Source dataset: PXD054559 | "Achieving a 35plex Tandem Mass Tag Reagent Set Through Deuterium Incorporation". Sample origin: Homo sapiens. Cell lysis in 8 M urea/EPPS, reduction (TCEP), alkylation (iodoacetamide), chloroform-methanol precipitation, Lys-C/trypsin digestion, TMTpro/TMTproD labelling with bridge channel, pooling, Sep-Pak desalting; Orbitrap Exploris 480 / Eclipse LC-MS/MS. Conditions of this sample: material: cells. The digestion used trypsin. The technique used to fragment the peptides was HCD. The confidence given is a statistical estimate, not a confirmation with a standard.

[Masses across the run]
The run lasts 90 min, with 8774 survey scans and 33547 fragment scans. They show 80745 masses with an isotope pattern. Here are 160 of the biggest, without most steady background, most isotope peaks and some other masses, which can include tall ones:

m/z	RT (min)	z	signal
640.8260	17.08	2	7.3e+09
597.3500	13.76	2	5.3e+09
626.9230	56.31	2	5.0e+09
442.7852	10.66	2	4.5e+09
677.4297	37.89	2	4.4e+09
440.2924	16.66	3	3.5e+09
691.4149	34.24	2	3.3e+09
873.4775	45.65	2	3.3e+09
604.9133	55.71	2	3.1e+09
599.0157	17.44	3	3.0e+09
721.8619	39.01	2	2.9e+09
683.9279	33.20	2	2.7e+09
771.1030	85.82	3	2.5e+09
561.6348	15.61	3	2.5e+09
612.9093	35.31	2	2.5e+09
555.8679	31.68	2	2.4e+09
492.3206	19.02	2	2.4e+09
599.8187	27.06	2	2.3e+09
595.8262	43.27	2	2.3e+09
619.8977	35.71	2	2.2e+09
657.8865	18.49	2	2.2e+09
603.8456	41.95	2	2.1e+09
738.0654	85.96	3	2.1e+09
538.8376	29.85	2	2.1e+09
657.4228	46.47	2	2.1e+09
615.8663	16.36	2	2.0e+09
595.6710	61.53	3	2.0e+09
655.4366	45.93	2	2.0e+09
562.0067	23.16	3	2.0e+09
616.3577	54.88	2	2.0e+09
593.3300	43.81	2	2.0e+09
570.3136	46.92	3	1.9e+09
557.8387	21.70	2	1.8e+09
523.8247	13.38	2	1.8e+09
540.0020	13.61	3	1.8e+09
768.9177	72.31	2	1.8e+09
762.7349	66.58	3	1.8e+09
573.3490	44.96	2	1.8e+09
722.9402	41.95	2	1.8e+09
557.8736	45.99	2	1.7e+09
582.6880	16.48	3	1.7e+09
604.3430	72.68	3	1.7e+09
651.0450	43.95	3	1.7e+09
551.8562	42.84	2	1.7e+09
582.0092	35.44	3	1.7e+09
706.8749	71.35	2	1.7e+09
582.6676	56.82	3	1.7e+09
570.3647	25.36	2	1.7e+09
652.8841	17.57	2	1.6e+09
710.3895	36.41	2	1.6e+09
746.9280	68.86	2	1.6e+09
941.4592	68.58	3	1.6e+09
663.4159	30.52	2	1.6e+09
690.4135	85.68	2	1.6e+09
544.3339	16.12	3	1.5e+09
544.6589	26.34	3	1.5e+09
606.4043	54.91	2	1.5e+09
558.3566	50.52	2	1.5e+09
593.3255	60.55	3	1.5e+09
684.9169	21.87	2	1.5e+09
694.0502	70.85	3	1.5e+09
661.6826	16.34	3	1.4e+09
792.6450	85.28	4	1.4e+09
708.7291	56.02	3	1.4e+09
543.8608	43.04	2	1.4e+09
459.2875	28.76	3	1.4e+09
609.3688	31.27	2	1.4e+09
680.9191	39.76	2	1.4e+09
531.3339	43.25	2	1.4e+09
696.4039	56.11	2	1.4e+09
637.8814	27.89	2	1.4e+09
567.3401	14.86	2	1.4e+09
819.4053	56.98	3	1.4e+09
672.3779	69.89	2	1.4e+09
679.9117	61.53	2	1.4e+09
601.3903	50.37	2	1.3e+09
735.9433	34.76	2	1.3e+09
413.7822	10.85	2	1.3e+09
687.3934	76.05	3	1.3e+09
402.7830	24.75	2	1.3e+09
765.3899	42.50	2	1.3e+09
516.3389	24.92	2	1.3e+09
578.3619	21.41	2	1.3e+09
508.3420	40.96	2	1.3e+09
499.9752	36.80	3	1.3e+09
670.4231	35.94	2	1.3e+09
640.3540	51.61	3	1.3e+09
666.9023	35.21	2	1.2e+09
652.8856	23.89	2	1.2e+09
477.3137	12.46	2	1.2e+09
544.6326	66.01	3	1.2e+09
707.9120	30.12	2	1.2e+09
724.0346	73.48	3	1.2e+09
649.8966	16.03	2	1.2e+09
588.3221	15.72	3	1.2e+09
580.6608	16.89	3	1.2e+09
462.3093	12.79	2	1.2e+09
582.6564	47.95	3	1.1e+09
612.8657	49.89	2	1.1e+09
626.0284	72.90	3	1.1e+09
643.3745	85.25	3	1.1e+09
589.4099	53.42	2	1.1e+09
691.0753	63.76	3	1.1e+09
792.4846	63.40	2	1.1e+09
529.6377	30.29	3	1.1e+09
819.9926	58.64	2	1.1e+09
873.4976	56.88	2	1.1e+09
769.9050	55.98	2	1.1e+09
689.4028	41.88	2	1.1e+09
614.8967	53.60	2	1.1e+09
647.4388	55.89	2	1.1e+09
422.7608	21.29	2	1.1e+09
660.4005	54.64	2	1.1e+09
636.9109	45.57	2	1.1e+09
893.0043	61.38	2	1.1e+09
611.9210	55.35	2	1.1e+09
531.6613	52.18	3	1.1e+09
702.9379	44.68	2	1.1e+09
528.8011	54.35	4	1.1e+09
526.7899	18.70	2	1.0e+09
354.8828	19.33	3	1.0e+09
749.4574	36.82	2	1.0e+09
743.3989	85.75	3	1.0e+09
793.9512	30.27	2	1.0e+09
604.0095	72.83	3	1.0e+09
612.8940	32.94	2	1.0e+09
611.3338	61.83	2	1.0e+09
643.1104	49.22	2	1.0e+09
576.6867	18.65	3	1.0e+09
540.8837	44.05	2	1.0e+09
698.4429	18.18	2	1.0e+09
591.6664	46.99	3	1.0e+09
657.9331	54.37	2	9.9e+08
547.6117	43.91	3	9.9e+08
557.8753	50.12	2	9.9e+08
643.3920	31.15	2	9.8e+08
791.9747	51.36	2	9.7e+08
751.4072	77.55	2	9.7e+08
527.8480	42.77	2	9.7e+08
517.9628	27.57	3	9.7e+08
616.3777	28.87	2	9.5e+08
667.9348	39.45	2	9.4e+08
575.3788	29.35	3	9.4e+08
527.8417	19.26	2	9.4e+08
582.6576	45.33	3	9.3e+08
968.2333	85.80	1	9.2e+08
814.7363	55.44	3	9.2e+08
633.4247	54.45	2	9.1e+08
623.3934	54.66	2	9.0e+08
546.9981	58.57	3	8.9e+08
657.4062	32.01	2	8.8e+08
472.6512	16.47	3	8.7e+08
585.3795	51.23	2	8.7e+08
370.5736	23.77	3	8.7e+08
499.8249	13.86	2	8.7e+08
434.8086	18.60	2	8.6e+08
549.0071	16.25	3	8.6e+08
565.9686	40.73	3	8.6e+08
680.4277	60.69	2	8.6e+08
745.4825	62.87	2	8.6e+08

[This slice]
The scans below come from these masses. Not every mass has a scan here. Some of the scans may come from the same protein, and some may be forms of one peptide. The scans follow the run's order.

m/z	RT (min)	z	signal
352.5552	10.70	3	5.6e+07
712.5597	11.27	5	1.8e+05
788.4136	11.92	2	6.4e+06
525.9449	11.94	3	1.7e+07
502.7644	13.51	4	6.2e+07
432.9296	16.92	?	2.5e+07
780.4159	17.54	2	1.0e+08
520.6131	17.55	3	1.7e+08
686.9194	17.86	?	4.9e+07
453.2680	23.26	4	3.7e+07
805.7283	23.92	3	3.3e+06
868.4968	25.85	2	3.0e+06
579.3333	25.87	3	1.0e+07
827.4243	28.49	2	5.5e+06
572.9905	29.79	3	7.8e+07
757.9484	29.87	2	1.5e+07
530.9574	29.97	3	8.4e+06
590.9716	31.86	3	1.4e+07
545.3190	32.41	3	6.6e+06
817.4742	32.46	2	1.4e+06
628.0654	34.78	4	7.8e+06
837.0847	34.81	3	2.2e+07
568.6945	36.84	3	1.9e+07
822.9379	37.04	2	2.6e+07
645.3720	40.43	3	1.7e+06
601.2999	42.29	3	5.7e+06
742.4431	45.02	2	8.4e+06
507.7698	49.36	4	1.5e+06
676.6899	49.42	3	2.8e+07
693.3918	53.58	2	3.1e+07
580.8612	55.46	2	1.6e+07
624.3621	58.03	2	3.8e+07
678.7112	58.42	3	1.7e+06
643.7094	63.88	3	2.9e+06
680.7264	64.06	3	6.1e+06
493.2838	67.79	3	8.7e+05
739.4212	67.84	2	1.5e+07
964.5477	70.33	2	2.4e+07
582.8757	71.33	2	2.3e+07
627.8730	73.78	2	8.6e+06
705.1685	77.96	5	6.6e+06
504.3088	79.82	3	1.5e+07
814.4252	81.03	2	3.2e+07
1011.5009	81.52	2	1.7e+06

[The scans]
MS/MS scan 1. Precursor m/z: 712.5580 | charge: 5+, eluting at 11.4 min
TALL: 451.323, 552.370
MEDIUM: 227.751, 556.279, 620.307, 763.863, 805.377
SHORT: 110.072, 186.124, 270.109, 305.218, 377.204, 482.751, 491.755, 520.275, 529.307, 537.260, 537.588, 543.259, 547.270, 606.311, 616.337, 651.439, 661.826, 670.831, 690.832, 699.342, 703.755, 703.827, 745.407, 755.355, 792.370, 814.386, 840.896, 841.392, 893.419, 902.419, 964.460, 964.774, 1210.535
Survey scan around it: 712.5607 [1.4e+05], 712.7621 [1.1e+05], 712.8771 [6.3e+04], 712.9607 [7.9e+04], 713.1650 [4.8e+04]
Assigned peaks: 451.323 -> y1; 552.370 -> y2; 651.439 -> y3; 529.307 -> b2; 616.337 -> b3; 377.204 -> b4^2; 491.755 -> b6^2; 556.279 -> b7^2; 620.307 -> b8^2; 670.831 -> b9^2; 699.342 -> b10^2; 763.863 -> b11^2; 814.386 -> b12^2; 543.259 -> b12^3; 893.419 -> b14^2; 482.751 -> b6-18^2; 547.270 -> b7-18^2; 661.826 -> b9-18^2; 690.832 -> b10-17^2; 755.355 -> b11-17^2; 805.377 -> b12-18^2; 840.896 -> b13-18^2; 841.392 -> b13-17^2; 110.072 -> imm(H)
Proposed peptides:
  (+304.21)-SHSHTQEQTGETASEEQRPGGPSANVTK(+304.21) 0.99

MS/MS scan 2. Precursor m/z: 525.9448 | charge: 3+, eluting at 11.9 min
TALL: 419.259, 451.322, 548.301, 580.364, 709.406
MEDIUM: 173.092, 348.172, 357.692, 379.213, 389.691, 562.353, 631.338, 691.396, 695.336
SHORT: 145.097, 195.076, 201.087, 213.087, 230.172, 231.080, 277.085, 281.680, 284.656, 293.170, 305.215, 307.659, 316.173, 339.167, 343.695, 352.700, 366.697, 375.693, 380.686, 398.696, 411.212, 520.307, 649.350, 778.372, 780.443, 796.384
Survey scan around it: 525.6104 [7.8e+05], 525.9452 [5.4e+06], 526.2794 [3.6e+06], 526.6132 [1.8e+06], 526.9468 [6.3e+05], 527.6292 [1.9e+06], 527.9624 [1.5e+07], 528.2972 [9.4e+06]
Assigned peaks: 451.322 -> y1; 580.364 -> y2; 709.406 -> y3; 780.443 -> y4; 419.259 -> b1; 548.301 -> b2; 695.336 -> b3; 796.384 -> b4; 562.353 -> y2-18; 281.680 -> y2-18^2; 691.396 -> y3-18; 631.338 -> b3-64; 778.372 -> b4-18; 520.307 -> a2; 145.097 -> int(TA-28); 173.092 -> int(TA); 201.087 -> int(AE); 277.085 -> int(EM(+15.99)); 305.215 -> intact tag
Proposed peptides:
  (+304.21)-NEM(+15.99)TAEEK(+304.21) 0.99

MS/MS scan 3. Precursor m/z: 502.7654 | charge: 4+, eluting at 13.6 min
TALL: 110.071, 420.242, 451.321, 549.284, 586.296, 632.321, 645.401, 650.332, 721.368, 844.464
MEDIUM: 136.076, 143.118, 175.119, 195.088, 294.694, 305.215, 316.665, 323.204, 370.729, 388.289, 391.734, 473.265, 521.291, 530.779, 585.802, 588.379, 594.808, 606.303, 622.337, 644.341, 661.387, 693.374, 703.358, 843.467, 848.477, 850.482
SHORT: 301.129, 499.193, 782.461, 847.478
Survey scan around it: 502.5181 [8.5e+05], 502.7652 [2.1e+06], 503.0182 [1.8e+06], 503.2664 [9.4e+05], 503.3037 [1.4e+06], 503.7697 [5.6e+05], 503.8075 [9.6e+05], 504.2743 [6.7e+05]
Assigned peaks: 451.321 -> y1; 588.379 -> y2; 294.694 -> y2^2; 645.401 -> y3; 323.204 -> y3^2; 782.461 -> y4; 391.734 -> y4^2; 473.265 -> y5^2; 530.779 -> y6^2; 594.808 -> y7^2; 644.341 -> y8^2; 420.242 -> b1; 549.284 -> b2; 650.332 -> b3; 721.368 -> b4; 585.802 -> y7-18^2; 586.296 -> y7-17^2; 632.321 -> b3-18; 703.358 -> b4-18; 521.291 -> a2; 622.337 -> a3; 693.374 -> a4; 195.088 -> int(HG); 301.129 -> int(YH); 110.071 -> imm(H); 136.076 -> imm(Y); 305.215 -> intact tag
Proposed peptides:
  (+304.21)-DETAVQDYHGHK(+304.21) 0.99

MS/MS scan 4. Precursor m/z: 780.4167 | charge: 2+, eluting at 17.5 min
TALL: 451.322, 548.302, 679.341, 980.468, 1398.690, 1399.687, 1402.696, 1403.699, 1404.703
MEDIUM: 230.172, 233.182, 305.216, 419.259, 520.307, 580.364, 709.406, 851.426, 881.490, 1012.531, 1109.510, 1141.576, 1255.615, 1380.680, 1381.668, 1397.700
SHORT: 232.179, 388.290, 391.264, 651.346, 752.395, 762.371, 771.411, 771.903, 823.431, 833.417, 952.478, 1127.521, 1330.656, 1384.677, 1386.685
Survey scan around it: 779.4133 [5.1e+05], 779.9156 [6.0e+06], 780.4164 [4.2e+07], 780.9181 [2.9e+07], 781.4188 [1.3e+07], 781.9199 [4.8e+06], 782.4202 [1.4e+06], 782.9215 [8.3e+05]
Compared with scan 2, this peptide measures about 15.99 Da lighter. The peaks in common include scan 2's b1, b2, y1, y2 and y3. Shifted by that mass: scan 2's b3 to 679.341.
Assigned peaks: 451.322 -> y1; 580.364 -> y2; 709.406 -> y3; 881.490 -> y5; 1012.531 -> y6; 1141.576 -> y7; 419.259 -> b1; 548.302 -> b2; 679.341 -> b3; 851.426 -> b5; 980.468 -> b6; 1109.510 -> b7; 762.371 -> b4-18; 833.417 -> b5-18; 391.264 -> a1; 520.307 -> a2; 651.346 -> a3; 823.431 -> a5; 952.478 -> a6; 771.411 -> prec-18^2; 771.903 -> prec-17^2; 305.216 -> intact tag
Proposed peptides:
  (+304.21)-NEMTAEEK(+304.21) 0.99

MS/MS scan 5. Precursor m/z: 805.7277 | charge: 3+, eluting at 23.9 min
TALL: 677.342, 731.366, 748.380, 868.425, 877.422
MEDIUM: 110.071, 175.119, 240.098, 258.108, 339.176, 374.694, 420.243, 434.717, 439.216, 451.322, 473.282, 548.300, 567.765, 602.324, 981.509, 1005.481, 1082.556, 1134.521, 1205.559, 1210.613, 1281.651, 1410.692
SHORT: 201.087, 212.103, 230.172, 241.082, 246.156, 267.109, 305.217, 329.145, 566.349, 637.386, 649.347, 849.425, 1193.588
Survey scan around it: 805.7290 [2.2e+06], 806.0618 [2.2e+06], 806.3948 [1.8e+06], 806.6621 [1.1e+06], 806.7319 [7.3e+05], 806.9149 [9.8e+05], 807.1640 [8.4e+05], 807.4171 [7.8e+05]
Assigned peaks: 175.119 -> y1; 246.156 -> y2; 473.282 -> y4; 602.324 -> y5; 731.366 -> y6; 868.425 -> y7; 434.717 -> y7^2; 981.509 -> y8; 1082.556 -> y9; 1210.613 -> y10; 1281.651 -> y11; 1410.692 -> y12; 420.243 -> b1; 548.300 -> b2; 677.342 -> b3; 748.380 -> b4; 877.422 -> b5; 1005.481 -> b6; 1134.521 -> b7; 1205.559 -> b8; 1193.588 -> y10-17; 649.347 -> a3; 849.425 -> a5; 201.087 -> int(EA); 240.098 -> int(QE-18); 258.108 -> int(QE); 267.109 -> int(HE); 329.145 -> int(QEA); 110.071 -> imm(H)
Proposed peptides:
  (+304.21)-DQEAEQEAQTIHEENIAR 0.99

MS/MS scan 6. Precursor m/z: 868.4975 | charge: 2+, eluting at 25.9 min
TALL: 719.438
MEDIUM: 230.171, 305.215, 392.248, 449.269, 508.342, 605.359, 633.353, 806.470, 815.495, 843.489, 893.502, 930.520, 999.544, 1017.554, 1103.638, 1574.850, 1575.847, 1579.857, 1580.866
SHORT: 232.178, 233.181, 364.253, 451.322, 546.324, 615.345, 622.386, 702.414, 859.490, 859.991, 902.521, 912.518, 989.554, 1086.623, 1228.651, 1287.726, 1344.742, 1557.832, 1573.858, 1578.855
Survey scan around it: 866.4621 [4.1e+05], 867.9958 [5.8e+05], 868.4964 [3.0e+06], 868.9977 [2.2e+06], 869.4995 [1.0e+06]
Assigned peaks: 451.322 -> y1; 508.342 -> y2; 622.386 -> y3; 719.438 -> y4; 806.470 -> y5; 893.502 -> y6; 1103.638 -> y8; 1287.726 -> y10; 1344.742 -> y11; 392.248 -> b1; 449.269 -> b2; 546.324 -> b3; 633.353 -> b4; 843.489 -> b6; 930.520 -> b7; 1017.554 -> b8; 1228.651 -> b10; 605.359 -> y3-17; 702.414 -> y4-17; 989.554 -> y7-17; 615.345 -> b4-18; 912.518 -> b7-18; 999.544 -> b8-18; 364.253 -> a1; 815.495 -> a6; 902.521 -> a7; 859.490 -> prec-18^2; 305.215 -> intact tag; 859.991 -> prec-18^2+i
Proposed peptides:
  (+304.21)-SGPSPLSSPNGK(+304.21) 0.99

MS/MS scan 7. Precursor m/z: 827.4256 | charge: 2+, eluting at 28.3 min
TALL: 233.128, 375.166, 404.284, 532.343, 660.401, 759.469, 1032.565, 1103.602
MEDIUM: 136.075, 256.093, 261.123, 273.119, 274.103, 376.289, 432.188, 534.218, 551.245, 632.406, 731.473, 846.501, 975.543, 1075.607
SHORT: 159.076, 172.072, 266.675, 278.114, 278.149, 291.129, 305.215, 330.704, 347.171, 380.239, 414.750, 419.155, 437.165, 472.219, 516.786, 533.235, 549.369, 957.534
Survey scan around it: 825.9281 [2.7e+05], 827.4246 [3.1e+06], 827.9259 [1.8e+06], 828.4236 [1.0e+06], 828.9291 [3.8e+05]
Assigned peaks: 291.129 -> y3; 551.245 -> y5; 404.284 -> b1; 532.343 -> b2; 660.401 -> b3; 759.469 -> b4; 846.501 -> b5; 975.543 -> b6; 1032.565 -> b7; 1103.602 -> b8; 159.076 -> y2-18; 273.119 -> y3-18; 274.103 -> y3-17; 437.165 -> y4-17; 533.235 -> y5-18; 534.218 -> y5-17; 957.534 -> b6-18; 376.289 -> a1; 632.406 -> a3; 731.473 -> a4; 1075.607 -> a8; 172.072 -> int(NG); 233.128 -> int(PY-28); 261.123 -> int(PY); 278.114 -> int(YN); 375.166 -> int(PYN); 432.188 -> int(PYNG); 136.075 -> imm(Y); 305.215 -> intact tag
Proposed peptides:
  (+304.21)-VQQVSEGAPYNGT 0.99

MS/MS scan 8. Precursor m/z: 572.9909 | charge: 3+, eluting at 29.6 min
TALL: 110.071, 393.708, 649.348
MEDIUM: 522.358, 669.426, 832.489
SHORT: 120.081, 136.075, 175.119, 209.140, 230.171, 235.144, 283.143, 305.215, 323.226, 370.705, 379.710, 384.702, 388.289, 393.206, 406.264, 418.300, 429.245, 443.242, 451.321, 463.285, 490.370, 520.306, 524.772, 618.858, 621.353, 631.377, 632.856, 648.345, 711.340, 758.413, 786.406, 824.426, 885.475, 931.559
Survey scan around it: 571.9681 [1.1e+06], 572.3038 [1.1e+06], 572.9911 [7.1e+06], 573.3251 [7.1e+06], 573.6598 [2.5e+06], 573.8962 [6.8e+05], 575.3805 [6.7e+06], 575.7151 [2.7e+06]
Assigned peaks: 451.321 -> y1; 522.358 -> y2; 669.426 -> y3; 832.489 -> y4; 931.559 -> y5; 406.264 -> b1; 463.285 -> b2; 520.306 -> b3; 649.348 -> b4; 786.406 -> b5; 393.708 -> b5^2; 885.475 -> b6; 443.242 -> b6^2; 524.772 -> b7^2; 384.702 -> b5-18^2; 621.353 -> a4; 758.413 -> a5; 110.071 -> imm(H); 120.081 -> imm(F); 136.075 -> imm(Y); 305.215 -> intact tag
Proposed peptides:
  (+304.21)-TGGEHVYFAK(+304.21) 0.99

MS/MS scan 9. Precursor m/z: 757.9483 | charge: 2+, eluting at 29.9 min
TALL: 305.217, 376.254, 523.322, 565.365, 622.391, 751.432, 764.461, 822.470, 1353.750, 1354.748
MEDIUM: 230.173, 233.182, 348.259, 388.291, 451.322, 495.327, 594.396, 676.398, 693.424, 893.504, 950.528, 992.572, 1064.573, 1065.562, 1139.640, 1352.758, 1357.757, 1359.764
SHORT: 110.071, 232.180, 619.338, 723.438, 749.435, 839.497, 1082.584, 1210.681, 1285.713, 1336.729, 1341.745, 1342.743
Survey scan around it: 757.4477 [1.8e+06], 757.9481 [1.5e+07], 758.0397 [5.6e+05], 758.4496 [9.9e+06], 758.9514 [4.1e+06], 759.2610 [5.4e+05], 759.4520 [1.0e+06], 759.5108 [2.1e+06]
Assigned peaks: 451.322 -> y1; 565.365 -> y2; 693.424 -> y3; 764.461 -> y4; 893.504 -> y5; 992.572 -> y6; 1139.640 -> y7; 376.254 -> b1; 523.322 -> b2; 622.391 -> b3; 751.432 -> b4; 822.470 -> b5; 950.528 -> b6; 1064.573 -> b7; 676.398 -> y3-17; 348.259 -> a1; 495.327 -> a2; 594.396 -> a3; 723.438 -> a4; 749.435 -> prec-17^2; 305.217 -> intact tag
Proposed peptides:
  (+304.21)-AFVEAQNK(+304.21) 0.99

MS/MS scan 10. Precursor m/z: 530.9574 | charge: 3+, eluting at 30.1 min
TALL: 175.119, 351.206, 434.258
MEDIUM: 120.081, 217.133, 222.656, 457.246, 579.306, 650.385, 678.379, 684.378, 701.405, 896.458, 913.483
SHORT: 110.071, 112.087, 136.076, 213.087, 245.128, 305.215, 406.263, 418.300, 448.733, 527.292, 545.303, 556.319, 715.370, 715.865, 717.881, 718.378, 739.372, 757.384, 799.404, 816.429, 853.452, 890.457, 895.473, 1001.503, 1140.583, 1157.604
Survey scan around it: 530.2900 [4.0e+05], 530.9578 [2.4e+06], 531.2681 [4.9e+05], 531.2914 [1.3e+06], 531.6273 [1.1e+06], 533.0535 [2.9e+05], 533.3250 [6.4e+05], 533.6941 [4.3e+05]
Assigned peaks: 175.119 -> y1; 222.656 -> y3^2; 701.405 -> y6; 351.206 -> y6^2; 816.429 -> y7; 913.483 -> y8; 457.246 -> y8^2; 1157.604 -> y10; 579.306 -> y10^2; 434.258 -> b1; 678.379 -> b3; 890.457 -> b5; 556.319 -> y4-17; 684.378 -> y6-17; 799.404 -> y7-17; 895.473 -> y8-18; 896.458 -> y8-17; 448.733 -> y8-17^2; 1140.583 -> y10-17; 406.263 -> a1; 650.385 -> a3; 213.087 -> int(PD); 217.133 -> int(PF-28); 245.128 -> int(PF); 112.087 -> imm(R-17); 120.081 -> imm(F); 305.215 -> intact tag
Proposed peptides:
  (+304.21)-EPFPDGAELRR 0.99

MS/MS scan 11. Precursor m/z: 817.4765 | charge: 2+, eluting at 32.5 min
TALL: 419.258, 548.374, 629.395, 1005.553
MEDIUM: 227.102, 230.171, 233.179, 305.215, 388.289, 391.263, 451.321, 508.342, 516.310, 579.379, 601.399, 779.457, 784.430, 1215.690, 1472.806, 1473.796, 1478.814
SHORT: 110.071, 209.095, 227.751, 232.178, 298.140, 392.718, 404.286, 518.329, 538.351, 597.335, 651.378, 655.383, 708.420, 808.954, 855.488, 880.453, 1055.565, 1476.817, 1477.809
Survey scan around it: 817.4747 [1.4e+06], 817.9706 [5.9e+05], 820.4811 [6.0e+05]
Assigned peaks: 451.321 -> y1; 508.342 -> y2; 579.379 -> y3; 708.420 -> y4; 779.457 -> y5; 1005.553 -> y7; 1215.690 -> y9; 419.258 -> b1; 516.310 -> b2; 629.395 -> b3; 855.488 -> b5; 1055.565 -> b7; 391.263 -> a1; 601.399 -> a3; 808.954 -> prec-17^2; 227.102 -> int(PE); 298.140 -> int(PEA); 305.215 -> intact tag
Proposed peptides:
  (+304.21)-NPLPEAEAGK(+304.21) 0.99

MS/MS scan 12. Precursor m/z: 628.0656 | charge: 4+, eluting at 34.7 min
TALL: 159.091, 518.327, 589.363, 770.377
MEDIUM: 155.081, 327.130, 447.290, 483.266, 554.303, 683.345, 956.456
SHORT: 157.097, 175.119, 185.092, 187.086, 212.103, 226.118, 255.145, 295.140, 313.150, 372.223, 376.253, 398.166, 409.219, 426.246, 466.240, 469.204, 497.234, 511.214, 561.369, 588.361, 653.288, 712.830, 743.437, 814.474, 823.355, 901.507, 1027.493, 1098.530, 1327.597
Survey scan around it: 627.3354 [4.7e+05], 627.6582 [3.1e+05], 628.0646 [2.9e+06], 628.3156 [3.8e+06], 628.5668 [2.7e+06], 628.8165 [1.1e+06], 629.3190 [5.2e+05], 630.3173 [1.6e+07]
Assigned peaks: 175.119 -> y1; 426.246 -> y4; 483.266 -> y5; 554.303 -> y6; 683.345 -> y7; 770.377 -> y8; 956.456 -> y9; 1027.493 -> y10; 1098.530 -> y11; 1327.597 -> y14; 712.830 -> y15^2; 376.253 -> b1; 447.290 -> b2; 518.327 -> b3; 589.363 -> b4; 743.437 -> b6; 814.474 -> b7; 901.507 -> b8; 255.145 -> y2-17; 409.219 -> y4-17; 466.240 -> y5-17; 561.369 -> a4; 155.081 -> int(PG); 157.097 -> int(SP-28); 185.092 -> int(SP); 212.103 -> int(PGG); 226.118 -> int(APG); 313.150 -> int(PGAS); 327.130 -> int(PGGD); 398.166 -> int(PGGDA); 469.204 -> int(PGGDAA); 497.234 -> int(PGASPS); 511.214 -> int(PSPGGD); 159.091 -> imm(W)
Proposed peptides:
  (+304.21)-AAAAPGASPSPGGDAAWSEAGPGPR 0.99

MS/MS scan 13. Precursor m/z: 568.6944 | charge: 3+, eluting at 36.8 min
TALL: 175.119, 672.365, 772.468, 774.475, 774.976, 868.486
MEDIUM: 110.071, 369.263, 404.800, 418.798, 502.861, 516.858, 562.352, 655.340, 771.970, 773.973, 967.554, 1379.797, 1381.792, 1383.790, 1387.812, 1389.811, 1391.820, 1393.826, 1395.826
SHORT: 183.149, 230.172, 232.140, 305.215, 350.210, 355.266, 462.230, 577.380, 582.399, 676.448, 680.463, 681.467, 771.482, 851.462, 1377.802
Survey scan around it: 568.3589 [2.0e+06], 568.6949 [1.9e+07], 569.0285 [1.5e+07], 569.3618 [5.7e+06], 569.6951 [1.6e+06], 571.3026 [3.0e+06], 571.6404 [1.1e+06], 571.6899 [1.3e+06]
Assigned peaks: 175.119 -> y1; 462.230 -> y4; 672.365 -> y6; 868.486 -> y8; 967.554 -> y9; 369.263 -> b1^2; 418.798 -> b2^2; 516.858 -> b4^2; 655.340 -> y6-17; 851.462 -> y8-17; 305.215 -> intact tag
Proposed peptides:
  (+304.21)-K(+304.21)VPVPIGTER 0.99

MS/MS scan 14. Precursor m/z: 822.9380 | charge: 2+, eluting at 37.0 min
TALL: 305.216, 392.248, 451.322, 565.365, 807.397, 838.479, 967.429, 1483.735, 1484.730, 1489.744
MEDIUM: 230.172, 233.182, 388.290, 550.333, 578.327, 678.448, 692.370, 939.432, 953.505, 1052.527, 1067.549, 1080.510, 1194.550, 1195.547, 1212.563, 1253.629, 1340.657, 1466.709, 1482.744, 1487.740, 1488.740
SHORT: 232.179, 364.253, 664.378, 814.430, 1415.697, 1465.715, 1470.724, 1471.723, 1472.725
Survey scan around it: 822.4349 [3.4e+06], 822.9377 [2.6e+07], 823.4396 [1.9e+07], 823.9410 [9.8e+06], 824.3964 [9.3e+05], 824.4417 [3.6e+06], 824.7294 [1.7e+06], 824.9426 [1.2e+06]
Assigned peaks: 451.322 -> y1; 565.365 -> y2; 678.448 -> y3; 838.479 -> y4; 953.505 -> y5; 1067.549 -> y6; 1253.629 -> y7; 392.248 -> b1; 578.327 -> b2; 692.370 -> b3; 807.397 -> b4; 967.429 -> b5; 1080.510 -> b6; 1194.550 -> b7; 364.253 -> a1; 550.333 -> a2; 664.378 -> a3; 939.432 -> a5; 814.430 -> prec-17^2; 305.216 -> intact tag; 1195.547 -> b7+i
Proposed peptides:
  (+304.21)-SWNDC(+57.02)LNK(+304.21) 0.99

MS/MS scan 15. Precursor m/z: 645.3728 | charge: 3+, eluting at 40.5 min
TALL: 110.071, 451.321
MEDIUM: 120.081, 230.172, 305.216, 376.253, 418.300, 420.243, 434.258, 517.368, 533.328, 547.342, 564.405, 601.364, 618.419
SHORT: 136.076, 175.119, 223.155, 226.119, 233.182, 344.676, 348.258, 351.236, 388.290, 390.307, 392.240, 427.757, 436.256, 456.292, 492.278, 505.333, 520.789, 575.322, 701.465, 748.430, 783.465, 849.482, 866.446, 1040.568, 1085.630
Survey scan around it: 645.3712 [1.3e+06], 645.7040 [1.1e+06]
Assigned peaks: 451.321 -> y1; 564.405 -> y2; 701.465 -> y3; 351.236 -> y3^2; 1085.630 -> y7; 376.253 -> b1; 601.364 -> b3; 748.430 -> b4; 849.482 -> b5; 348.258 -> a1; 226.119 -> int(PQ); 110.071 -> imm(H); 120.081 -> imm(F); 305.216 -> intact tag
Proposed peptides:
  (+304.21)-APQFTPSEAHLK(+304.21) 0.99

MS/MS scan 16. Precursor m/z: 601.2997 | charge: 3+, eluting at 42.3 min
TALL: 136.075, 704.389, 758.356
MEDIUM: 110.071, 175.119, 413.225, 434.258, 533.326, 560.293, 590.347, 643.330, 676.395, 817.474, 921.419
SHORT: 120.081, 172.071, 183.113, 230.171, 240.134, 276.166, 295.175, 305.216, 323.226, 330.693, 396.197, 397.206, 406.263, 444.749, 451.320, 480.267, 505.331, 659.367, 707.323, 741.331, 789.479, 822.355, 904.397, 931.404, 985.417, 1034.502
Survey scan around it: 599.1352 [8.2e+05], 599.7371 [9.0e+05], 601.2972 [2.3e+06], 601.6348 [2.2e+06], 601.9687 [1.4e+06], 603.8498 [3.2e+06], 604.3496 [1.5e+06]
Assigned peaks: 175.119 -> y1; 276.166 -> y2; 413.225 -> y3; 560.293 -> y4; 707.323 -> y5; 822.355 -> y6; 985.417 -> y7; 434.258 -> b1; 533.326 -> b2; 590.347 -> b3; 704.389 -> b4; 817.474 -> b5; 396.197 -> y3-17; 643.330 -> y5-64; 758.356 -> y6-64; 921.419 -> y7-64; 1034.502 -> y8-64; 406.263 -> a1; 505.331 -> a2; 676.395 -> a4; 789.479 -> a5; 172.071 -> int(GN); 110.071 -> imm(H); 120.081 -> imm(F); 136.075 -> imm(Y); 305.216 -> intact tag
Proposed peptides:
  (+304.21)-EVGNLYDM(+15.99)FHTR 0.99

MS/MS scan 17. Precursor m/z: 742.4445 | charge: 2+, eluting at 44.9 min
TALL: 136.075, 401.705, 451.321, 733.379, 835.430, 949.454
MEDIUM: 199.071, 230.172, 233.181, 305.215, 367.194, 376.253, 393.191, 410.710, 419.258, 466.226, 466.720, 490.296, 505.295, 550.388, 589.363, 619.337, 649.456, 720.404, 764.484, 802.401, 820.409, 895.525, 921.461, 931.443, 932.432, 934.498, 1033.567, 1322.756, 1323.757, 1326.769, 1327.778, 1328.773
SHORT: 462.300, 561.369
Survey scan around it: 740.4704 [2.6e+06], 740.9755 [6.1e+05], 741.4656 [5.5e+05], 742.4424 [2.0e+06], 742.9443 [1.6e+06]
Assigned peaks: 451.321 -> y1; 550.388 -> y2; 649.456 -> y3; 764.484 -> y4; 895.525 -> y5; 419.258 -> b1; 490.296 -> b2; 589.363 -> b3; 720.404 -> b4; 835.430 -> b5; 934.498 -> b6; 1033.567 -> b7; 462.300 -> a2; 561.369 -> a3; 305.215 -> intact tag
Proposed peptides:
  (+304.21)-NAVMDVVK(+304.21) 0.99

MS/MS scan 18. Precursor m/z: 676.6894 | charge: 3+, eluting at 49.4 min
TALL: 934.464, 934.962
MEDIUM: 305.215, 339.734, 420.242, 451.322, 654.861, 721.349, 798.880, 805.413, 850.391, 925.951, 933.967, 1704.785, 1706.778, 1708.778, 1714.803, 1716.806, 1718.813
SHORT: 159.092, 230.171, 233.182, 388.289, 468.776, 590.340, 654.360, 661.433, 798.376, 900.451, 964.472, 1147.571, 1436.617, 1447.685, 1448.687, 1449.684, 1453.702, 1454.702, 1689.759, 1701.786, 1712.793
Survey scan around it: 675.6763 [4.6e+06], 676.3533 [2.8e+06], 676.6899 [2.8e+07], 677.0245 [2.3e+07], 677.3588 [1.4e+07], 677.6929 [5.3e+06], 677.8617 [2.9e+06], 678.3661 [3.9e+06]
Assigned peaks: 451.322 -> y1; 339.734 -> y3^2; 468.776 -> y5^2; 654.360 -> y8^2; 420.242 -> b1; 721.349 -> b3; 850.391 -> b4; 661.433 -> y3-17; 159.092 -> imm(W); 305.215 -> intact tag
Proposed peptides:
  (+304.21)-DWDELEEEARK(+304.21) 0.99

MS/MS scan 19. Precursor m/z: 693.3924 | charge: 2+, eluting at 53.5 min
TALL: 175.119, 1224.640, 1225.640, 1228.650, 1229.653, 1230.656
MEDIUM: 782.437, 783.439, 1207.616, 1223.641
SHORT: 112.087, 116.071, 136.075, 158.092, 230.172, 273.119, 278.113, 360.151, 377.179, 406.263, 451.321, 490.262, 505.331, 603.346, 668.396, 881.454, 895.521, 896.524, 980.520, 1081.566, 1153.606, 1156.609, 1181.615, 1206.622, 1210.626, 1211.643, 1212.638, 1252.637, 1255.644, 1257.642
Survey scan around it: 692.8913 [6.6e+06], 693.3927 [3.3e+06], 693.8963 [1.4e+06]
Assigned peaks: 175.119 -> y1; 377.179 -> y3; 490.262 -> y4; 603.346 -> y5; 406.263 -> b1; 505.331 -> b2; 668.396 -> b3; 782.437 -> b4; 895.521 -> b5; 158.092 -> y1-17; 273.119 -> y2-17; 360.151 -> y3-17; 112.087 -> imm(R-17); 136.075 -> imm(Y); 783.439 -> b4+i; 896.524 -> b5+i
Proposed peptides:
  (+304.21)-TVYNLLSDR as its M+1 isotope 0.99

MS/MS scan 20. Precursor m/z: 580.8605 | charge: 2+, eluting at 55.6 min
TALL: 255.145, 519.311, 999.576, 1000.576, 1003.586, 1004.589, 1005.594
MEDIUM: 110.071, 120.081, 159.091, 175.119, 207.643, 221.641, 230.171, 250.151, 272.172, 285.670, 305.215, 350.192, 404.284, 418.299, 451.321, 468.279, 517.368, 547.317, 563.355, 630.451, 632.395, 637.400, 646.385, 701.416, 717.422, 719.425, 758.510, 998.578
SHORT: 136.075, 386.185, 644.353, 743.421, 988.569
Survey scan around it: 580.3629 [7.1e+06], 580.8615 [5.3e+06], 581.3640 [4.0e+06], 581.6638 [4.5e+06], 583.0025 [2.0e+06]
Assigned peaks: 175.119 -> y1; 272.172 -> y2; 644.353 -> y5; 743.421 -> y6; 418.299 -> b1; 517.368 -> b2; 630.451 -> b3; 758.510 -> b4; 255.145 -> y2-17; 386.185 -> y3-17; 305.215 -> intact tag
Proposed peptides:
  (+304.21)-LVLQMPR 0.99

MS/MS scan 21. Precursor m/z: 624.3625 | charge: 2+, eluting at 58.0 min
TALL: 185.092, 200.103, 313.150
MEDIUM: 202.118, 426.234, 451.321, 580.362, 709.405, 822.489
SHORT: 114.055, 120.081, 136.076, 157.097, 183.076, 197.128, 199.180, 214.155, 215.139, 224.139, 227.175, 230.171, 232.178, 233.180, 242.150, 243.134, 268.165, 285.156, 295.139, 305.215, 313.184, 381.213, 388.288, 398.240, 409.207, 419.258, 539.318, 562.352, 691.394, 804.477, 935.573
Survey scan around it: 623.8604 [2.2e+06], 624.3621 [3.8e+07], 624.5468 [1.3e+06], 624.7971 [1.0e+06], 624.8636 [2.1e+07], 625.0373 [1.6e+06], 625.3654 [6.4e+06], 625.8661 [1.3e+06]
Assigned peaks: 451.321 -> y1; 580.362 -> y2; 709.405 -> y3; 822.489 -> y4; 935.573 -> y5; 114.055 -> b1; 185.092 -> b2; 313.150 -> b3; 426.234 -> b4; 539.318 -> b5; 562.352 -> y2-18; 691.394 -> y3-18; 804.477 -> y4-18; 295.139 -> b3-18; 409.207 -> b4-17; 157.097 -> a2; 285.156 -> a3; 398.240 -> a4; 199.180 -> int(LL-28); 200.103 -> int(AQ); 214.155 -> int(QL-28); 215.139 -> int(LE-28); 227.175 -> int(LL); 242.150 -> int(QL); 243.134 -> int(LE); 305.215 -> intact tag
Proposed peptides:
  (+42.01)-AAQLLEEK(+304.21) 0.99

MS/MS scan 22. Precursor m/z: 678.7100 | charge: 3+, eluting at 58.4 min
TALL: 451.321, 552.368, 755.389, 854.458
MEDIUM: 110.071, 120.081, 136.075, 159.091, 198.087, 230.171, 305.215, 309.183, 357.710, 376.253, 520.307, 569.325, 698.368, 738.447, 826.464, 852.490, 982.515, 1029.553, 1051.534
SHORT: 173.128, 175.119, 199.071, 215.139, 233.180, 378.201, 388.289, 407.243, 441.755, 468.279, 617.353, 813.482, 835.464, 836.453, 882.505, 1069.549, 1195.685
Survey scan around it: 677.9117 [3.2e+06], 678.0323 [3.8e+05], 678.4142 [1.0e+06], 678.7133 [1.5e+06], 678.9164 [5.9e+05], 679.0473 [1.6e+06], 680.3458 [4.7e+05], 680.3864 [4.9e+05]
Assigned peaks: 451.321 -> y1; 552.368 -> y2; 738.447 -> y3; 852.490 -> y4; 468.279 -> b1; 569.325 -> b2; 698.368 -> b3; 755.389 -> b4; 854.458 -> b5; 982.515 -> b6; 1069.549 -> b7; 835.464 -> y4-17; 836.453 -> b5-18; 1051.534 -> b7-18; 826.464 -> a5; 136.075 -> imm(Y); 159.091 -> imm(W); 305.215 -> intact tag
Proposed peptides:
  (+304.21)-YTEGVQSLNWTK(+304.21) 0.99

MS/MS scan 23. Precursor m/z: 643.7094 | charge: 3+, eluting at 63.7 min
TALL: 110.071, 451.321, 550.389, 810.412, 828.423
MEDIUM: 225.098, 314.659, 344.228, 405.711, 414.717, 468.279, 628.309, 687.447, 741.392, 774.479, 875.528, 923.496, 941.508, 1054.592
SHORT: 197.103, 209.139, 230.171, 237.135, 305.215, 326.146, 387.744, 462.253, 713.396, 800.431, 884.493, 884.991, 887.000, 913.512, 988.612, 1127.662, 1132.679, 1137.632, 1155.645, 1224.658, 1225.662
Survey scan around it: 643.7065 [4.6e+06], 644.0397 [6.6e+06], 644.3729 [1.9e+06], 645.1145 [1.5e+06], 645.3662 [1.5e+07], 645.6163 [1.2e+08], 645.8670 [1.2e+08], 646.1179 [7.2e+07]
Assigned peaks: 451.321 -> y1; 550.389 -> y2; 687.447 -> y3; 344.228 -> y3^2; 774.479 -> y4; 387.744 -> y4^2; 875.528 -> y5; 988.612 -> y6; 468.279 -> b1; 628.309 -> b2; 741.392 -> b3; 828.423 -> b4; 941.508 -> b5; 1054.592 -> b6; 1155.645 -> b7; 810.412 -> b4-18; 923.496 -> b5-18; 1137.632 -> b7-18; 1224.658 -> b8-18; 713.396 -> a3; 800.431 -> a4; 913.512 -> a5; 197.103 -> int(SH-28); 209.139 -> int(HV-28); 225.098 -> int(SH); 237.135 -> int(HV); 326.146 -> int(TSH); 110.071 -> imm(H); 305.215 -> intact tag; 1225.662 -> b8-18+i
Proposed peptides:
  (+304.21)-YC(+57.02)LSILTSHVK(+304.21) 0.99

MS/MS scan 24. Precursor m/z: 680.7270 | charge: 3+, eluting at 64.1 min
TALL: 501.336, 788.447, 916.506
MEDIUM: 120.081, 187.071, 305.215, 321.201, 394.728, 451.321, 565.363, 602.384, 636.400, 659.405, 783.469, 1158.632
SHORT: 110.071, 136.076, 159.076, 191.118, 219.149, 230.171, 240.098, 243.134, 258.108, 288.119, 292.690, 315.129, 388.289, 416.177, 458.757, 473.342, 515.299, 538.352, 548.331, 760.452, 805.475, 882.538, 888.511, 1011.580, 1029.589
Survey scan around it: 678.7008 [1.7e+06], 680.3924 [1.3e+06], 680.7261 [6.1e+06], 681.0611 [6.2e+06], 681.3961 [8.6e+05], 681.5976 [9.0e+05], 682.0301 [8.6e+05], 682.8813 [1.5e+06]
Assigned peaks: 451.321 -> y1; 565.363 -> y2; 636.400 -> y3; 783.469 -> y4; 882.538 -> y5; 1011.580 -> y6; 501.336 -> b2; 602.384 -> b3; 659.405 -> b4; 788.447 -> b5; 916.506 -> b6; 1029.589 -> b7; 1158.632 -> b8; 548.331 -> y2-17; 473.342 -> a2; 760.452 -> a5; 888.511 -> a6; 159.076 -> int(TG); 187.071 -> int(GE); 240.098 -> int(EQ-18); 243.134 -> int(IE); 258.108 -> int(EQ); 288.119 -> int(TGE); 315.129 -> int(GEQ); 416.177 -> int(TGEQ); 120.081 -> imm(F); 305.215 -> intact tag
Proposed peptides:
  (+304.21)-PVTGEQIEVFANK(+304.21) 0.99

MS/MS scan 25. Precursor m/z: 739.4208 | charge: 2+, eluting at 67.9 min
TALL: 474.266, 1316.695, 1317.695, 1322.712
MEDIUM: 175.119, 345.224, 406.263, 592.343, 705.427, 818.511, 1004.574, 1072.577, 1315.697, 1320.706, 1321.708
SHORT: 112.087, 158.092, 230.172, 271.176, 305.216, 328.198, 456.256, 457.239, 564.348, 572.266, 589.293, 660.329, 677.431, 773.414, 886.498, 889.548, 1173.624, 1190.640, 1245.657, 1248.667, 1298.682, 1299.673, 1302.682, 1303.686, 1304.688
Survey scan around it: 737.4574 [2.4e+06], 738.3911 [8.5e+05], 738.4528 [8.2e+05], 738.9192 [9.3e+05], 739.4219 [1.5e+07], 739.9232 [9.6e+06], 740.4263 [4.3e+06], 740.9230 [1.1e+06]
Assigned peaks: 175.119 -> y1; 345.224 -> y3; 474.266 -> y4; 589.293 -> y5; 660.329 -> y6; 773.414 -> y7; 886.498 -> y8; 1072.577 -> y9; 406.263 -> b1; 592.343 -> b2; 705.427 -> b3; 818.511 -> b4; 889.548 -> b5; 1004.574 -> b6; 1190.640 -> b8; 158.092 -> y1-17; 271.176 -> y2-17; 328.198 -> y3-17; 456.256 -> y4-18; 457.239 -> y4-17; 572.266 -> y5-17; 564.348 -> a2; 677.431 -> a3; 112.087 -> imm(R-17); 305.216 -> intact tag
Proposed peptides:
  (+304.21)-TWLLADEGLR 0.99

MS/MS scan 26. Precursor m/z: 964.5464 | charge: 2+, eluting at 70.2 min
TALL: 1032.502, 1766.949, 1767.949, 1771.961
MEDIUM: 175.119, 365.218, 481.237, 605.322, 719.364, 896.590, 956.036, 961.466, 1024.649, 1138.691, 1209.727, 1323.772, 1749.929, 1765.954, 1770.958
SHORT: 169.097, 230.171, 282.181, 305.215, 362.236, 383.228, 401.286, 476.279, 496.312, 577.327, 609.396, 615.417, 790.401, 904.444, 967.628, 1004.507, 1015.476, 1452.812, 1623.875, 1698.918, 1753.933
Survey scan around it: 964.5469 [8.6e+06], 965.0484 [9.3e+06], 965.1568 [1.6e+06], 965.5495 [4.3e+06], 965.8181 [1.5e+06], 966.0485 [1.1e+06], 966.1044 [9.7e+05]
Assigned peaks: 175.119 -> y1; 401.286 -> y3; 615.417 -> y5; 896.590 -> y8; 967.628 -> y9; 1024.649 -> y10; 1138.691 -> y11; 1209.727 -> y12; 1323.772 -> y13; 1452.812 -> y14; 362.236 -> b1; 476.279 -> b2; 605.322 -> b3; 719.364 -> b4; 790.401 -> b5; 904.444 -> b6; 961.466 -> b7; 1032.502 -> b8; 1015.476 -> b8-17; 1623.875 -> b14-17; 577.327 -> a3; 1004.507 -> a8; 956.036 -> prec-17^2; 169.097 -> int(AP); 282.181 -> int(PAI); 383.228 -> int(PAIT); 496.312 -> int(PAITL); 609.396 -> int(PAITLL); 305.215 -> intact tag
Proposed peptides:
  (+304.21)-GNENANGAPAITLLIR 0.99

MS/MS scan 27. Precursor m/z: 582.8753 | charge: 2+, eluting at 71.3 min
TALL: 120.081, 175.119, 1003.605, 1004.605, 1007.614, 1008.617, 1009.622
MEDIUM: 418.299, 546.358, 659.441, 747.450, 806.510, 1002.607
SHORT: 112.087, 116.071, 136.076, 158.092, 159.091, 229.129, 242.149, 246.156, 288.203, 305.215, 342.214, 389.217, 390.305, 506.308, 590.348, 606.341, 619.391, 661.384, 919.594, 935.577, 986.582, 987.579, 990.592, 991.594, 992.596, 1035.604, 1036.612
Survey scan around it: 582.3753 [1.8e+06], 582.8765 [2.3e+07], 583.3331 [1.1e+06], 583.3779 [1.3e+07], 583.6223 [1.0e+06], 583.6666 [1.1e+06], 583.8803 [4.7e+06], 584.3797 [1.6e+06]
Assigned peaks: 175.119 -> y1; 246.156 -> y2; 506.308 -> y4; 619.391 -> y5; 747.450 -> y6; 418.299 -> b1; 546.358 -> b2; 659.441 -> b3; 806.510 -> b4; 919.594 -> b5; 158.092 -> y1-17; 229.129 -> y2-17; 342.214 -> y3-17; 390.305 -> a1; 389.217 -> int(QLF); 112.087 -> imm(R-17); 120.081 -> imm(F); 305.215 -> intact tag
Proposed peptides:
  (+304.21)-IQLFLAR 0.99

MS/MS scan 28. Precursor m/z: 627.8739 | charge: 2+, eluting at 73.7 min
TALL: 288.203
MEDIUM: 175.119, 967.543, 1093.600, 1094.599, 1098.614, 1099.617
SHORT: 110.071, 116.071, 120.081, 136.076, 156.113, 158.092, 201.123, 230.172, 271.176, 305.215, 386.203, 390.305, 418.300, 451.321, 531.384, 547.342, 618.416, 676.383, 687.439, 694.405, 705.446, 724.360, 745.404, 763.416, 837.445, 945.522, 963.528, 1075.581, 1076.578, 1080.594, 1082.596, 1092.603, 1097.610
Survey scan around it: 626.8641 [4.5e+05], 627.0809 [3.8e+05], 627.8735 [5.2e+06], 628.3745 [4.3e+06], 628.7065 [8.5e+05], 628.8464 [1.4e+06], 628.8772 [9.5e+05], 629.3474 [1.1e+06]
Assigned peaks: 175.119 -> y1; 288.203 -> y2; 724.360 -> y6; 837.445 -> y7; 418.300 -> b1; 531.384 -> b2; 618.416 -> b3; 705.446 -> b4; 967.543 -> b6; 158.092 -> y1-17; 271.176 -> y2-17; 386.203 -> y3-17; 687.439 -> b4-18; 390.305 -> a1; 201.123 -> int(LS); 120.081 -> imm(F); 305.215 -> intact tag
Proposed peptides:
  (+304.21)-LLSSFDLR 0.99

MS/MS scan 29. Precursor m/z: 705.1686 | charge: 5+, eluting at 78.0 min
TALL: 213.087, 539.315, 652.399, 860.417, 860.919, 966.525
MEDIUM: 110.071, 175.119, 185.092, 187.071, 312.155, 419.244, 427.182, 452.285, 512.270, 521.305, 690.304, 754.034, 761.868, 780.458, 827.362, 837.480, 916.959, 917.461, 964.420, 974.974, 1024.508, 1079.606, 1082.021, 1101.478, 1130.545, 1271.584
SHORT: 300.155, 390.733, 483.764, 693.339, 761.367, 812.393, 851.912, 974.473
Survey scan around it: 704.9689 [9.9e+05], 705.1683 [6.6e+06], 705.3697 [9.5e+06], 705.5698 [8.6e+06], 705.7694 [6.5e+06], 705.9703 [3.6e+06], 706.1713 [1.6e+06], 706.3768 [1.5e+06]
Assigned peaks: 175.119 -> y1; 690.304 -> y6; 827.362 -> y7; 964.420 -> y8; 1101.478 -> y9; 1271.584 -> y11; 761.367 -> y13^2; 860.417 -> y15^2; 916.959 -> y16^2; 974.473 -> y17^2; 452.285 -> b1; 539.315 -> b2; 652.399 -> b3; 780.458 -> b4; 837.480 -> b5; 966.525 -> b6; 1079.606 -> b7; 851.912 -> y15-17^2; 521.305 -> b2-18; 185.092 -> int(PD-28); 187.071 -> int(GE); 213.087 -> int(PD); 300.155 -> int(GEL); 312.155 -> int(PDV); 427.182 -> int(PDVD); 110.071 -> imm(H); 761.868 -> y13^2+i; 860.919 -> y15^2+i; 917.461 -> y16^2+i; 974.974 -> y17^2+i
Proposed peptides:
  (+304.21)-FSLQGELLAPDVDLPTHLGLHHHGEEAER 0.99

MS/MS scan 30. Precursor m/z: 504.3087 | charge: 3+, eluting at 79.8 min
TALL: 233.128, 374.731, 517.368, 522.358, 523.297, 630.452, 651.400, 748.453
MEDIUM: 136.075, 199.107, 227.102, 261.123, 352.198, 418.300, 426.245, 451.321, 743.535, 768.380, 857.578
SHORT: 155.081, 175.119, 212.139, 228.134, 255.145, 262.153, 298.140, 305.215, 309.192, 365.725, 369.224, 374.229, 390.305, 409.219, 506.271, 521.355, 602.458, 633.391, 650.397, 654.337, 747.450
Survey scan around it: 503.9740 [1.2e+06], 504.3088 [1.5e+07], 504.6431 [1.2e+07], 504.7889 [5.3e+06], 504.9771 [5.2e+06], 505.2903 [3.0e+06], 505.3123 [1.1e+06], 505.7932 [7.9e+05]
Assigned peaks: 175.119 -> y1; 369.224 -> y3; 426.245 -> y4; 523.297 -> y5; 262.153 -> y5^2; 654.337 -> y6; 768.380 -> y7; 418.300 -> b1; 517.368 -> b2; 630.452 -> b3; 743.535 -> b4; 857.578 -> b5; 255.145 -> y2-17; 352.198 -> y3-17; 409.219 -> y4-17; 506.271 -> y5-17; 390.305 -> a1; 602.458 -> a3; 155.081 -> int(PG); 228.134 -> int(LN); 305.215 -> intact tag
Proposed peptides:
  (+304.21)-LVLLNMPGPPR 0.99

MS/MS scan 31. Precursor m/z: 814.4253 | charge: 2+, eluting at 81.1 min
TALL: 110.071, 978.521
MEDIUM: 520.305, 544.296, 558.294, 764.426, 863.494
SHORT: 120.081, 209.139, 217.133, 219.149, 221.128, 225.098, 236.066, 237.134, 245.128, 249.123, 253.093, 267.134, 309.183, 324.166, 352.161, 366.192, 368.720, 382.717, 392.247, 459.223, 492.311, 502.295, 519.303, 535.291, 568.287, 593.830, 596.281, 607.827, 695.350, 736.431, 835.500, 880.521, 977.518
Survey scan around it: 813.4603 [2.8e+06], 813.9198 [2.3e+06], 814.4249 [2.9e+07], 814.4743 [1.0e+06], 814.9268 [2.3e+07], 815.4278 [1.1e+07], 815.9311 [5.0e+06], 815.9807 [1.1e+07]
Assigned peaks: 267.134 -> y2; 392.247 -> b1; 520.305 -> b2; 764.426 -> b4; 863.494 -> b5; 978.521 -> b6; 558.294 -> b7^2; 607.827 -> b8^2; 249.123 -> y2-18; 502.295 -> b2-18; 492.311 -> a2; 736.431 -> a4; 835.500 -> a5; 209.139 -> int(HV-28); 217.133 -> int(PF-28); 225.098 -> int(DH-28); 237.134 -> int(HV); 245.128 -> int(PF); 253.093 -> int(DH); 352.161 -> int(VDH); 459.223 -> int(PFVD); 596.281 -> int(PFVDH); 695.350 -> int(PFVDHV); 110.071 -> imm(H); 120.081 -> imm(F)
Proposed peptides:
  (+304.21)-SQPFVDHVFTF 0.99

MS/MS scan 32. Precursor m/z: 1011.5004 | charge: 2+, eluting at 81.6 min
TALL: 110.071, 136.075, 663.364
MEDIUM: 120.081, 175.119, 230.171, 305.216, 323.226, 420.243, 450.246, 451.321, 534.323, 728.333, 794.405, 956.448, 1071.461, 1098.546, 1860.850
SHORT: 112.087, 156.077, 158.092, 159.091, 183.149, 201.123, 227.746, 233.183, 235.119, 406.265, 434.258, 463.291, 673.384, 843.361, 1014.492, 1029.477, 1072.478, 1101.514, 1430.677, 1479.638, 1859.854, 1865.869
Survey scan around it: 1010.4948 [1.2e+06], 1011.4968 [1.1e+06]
Assigned peaks: no assignments
Proposed peptides: unknown

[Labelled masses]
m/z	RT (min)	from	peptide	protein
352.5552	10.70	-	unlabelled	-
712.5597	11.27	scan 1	(+304.21)-SHSHTQEQTGETASEEQRPGGPSANVTK(+304.21)	RPAP1
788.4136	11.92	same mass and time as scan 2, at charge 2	(+304.21)-NEM(+15.99)TAEEK(+304.21)	SUPT16H
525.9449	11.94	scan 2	(+304.21)-NEM(+15.99)TAEEK(+304.21)	SUPT16H
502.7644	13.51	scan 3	(+304.21)-DETAVQDYHGHK(+304.21)	PREP
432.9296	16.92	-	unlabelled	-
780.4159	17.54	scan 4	(+304.21)-NEMTAEEK(+304.21)	SUPT16H
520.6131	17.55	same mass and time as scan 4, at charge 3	(+304.21)-NEMTAEEK(+304.21)	SUPT16H
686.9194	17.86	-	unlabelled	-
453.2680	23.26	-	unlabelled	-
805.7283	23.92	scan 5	(+304.21)-DQEAEQEAQTIHEENIAR	RPAP1
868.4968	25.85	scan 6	(+304.21)-SGPSPLSSPNGK(+304.21)	ANKRD17
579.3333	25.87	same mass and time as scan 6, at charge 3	(+304.21)-SGPSPLSSPNGK(+304.21)	ANKRD17
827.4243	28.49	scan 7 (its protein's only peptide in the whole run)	(+304.21)-VQQVSEGAPYNGT	TTI2 (rests on one peptide)
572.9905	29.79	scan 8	(+304.21)-TGGEHVYFAK(+304.21)	THOC1
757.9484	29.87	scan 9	(+304.21)-AFVEAQNK(+304.21)	PREP
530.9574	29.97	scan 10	(+304.21)-EPFPDGAELRR	TRIM65
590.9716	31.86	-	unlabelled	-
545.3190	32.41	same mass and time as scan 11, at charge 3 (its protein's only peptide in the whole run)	(+304.21)-NPLPEAEAGK(+304.21)	SFSWAP (rests on one peptide)
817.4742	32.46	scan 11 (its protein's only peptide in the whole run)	(+304.21)-NPLPEAEAGK(+304.21)	SFSWAP (rests on one peptide)
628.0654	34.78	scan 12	(+304.21)-AAAAPGASPSPGGDAAWSEAGPGPR	MSH6
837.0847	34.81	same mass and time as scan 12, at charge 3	(+304.21)-AAAAPGASPSPGGDAAWSEAGPGPR	MSH6
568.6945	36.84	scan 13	(+304.21)-K(+304.21)VPVPIGTER	ANKRD17
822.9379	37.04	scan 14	(+304.21)-SWNDC(+57.02)LNK(+304.21)	SUPT16H
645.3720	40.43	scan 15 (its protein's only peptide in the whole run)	(+304.21)-APQFTPSEAHLK(+304.21)	KMT2B (rests on one peptide)
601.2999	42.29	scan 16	(+304.21)-EVGNLYDM(+15.99)FHTR	SAMHD1
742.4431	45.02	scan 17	(+304.21)-NAVMDVVK(+304.21)	SUPT16H
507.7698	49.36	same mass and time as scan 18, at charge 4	(+304.21)-DWDELEEEARK(+304.21)	SUPT16H
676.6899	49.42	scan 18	(+304.21)-DWDELEEEARK(+304.21)	SUPT16H
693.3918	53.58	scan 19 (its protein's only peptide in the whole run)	(+304.21)-TVYNLLSDR as its M+1 isotope	RAD18 (rests on one peptide)
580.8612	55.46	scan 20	(+304.21)-LVLQMPR	ELP1
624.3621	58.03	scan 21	(+42.01)-AAQLLEEK(+304.21)	TRIM65
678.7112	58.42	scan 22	(+304.21)-YTEGVQSLNWTK(+304.21)	SUPT16H
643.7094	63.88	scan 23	(+304.21)-YC(+57.02)LSILTSHVK(+304.21)	ELP1
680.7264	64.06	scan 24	(+304.21)-PVTGEQIEVFANK(+304.21)	THOC1
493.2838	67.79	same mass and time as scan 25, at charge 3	(+304.21)-TWLLADEGLR	RPAP1
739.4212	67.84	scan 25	(+304.21)-TWLLADEGLR	RPAP1
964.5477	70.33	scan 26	(+304.21)-GNENANGAPAITLLIR	SUPT16H
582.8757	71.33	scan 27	(+304.21)-IQLFLAR	THOC1
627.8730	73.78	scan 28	(+304.21)-LLSSFDLR	RPAP1
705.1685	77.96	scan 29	(+304.21)-FSLQGELLAPDVDLPTHLGLHHHGEEAER	RPAP1
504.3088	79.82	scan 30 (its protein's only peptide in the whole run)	(+304.21)-LVLLNMPGPPR	SLC12A6 (or a close relative) (rests on one peptide)
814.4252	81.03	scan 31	(+304.21)-SQPFVDHVFTF	BRIX1
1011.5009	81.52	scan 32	unlabelled	-

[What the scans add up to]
- Scans 1, 5, 25, 28 and 29: 5 peptides of RNA polymerase II-associated protein 1 (RPAP1, Q9BWH6). These scans cover residues 217-234, 264-291, 359-387, 639-646 and 1338-1347 of its 1393 residues.
- Scans 2, 4, 14, 17, 18, 22 and 26: 6 peptides of FACT complex subunit SPT16 (SUPT16H, Q9Y5B9). These scans cover residues 93-108, 149-156, 327-334, 466-473, 893-904 and 989-999 of its 1047 residues.
- Scans 3 and 9: 2 peptides of Prolyl endopeptidase (PREP, P48147). These scans cover residues 12-23 and 41-48 of its 710 residues.
- Scans 6 and 13: 2 peptides of Ankyrin repeat domain-containing protein 17 (ANKRD17, O75179). These scans cover residues 1693-1704 and 2422-2431 of its 2603 residues.
- Scans 8, 24 and 27: 3 peptides of THO complex subunit 1 (THOC1, Q96FV9). These scans cover residues 159-165, 291-300 and 568-580 of its 657 residues.
- Scans 10 and 21: 2 peptides of E3 ubiquitin-protein ligase TRIM65 (TRIM65, Q6PJ69). These scans cover residues 2-9 and 52-62 of its 517 residues.
- Scans 20 and 23: 2 peptides of Elongator complex protein 1 (ELP1, O95163). These scans cover residues 707-713 and 835-845 of its 1332 residues.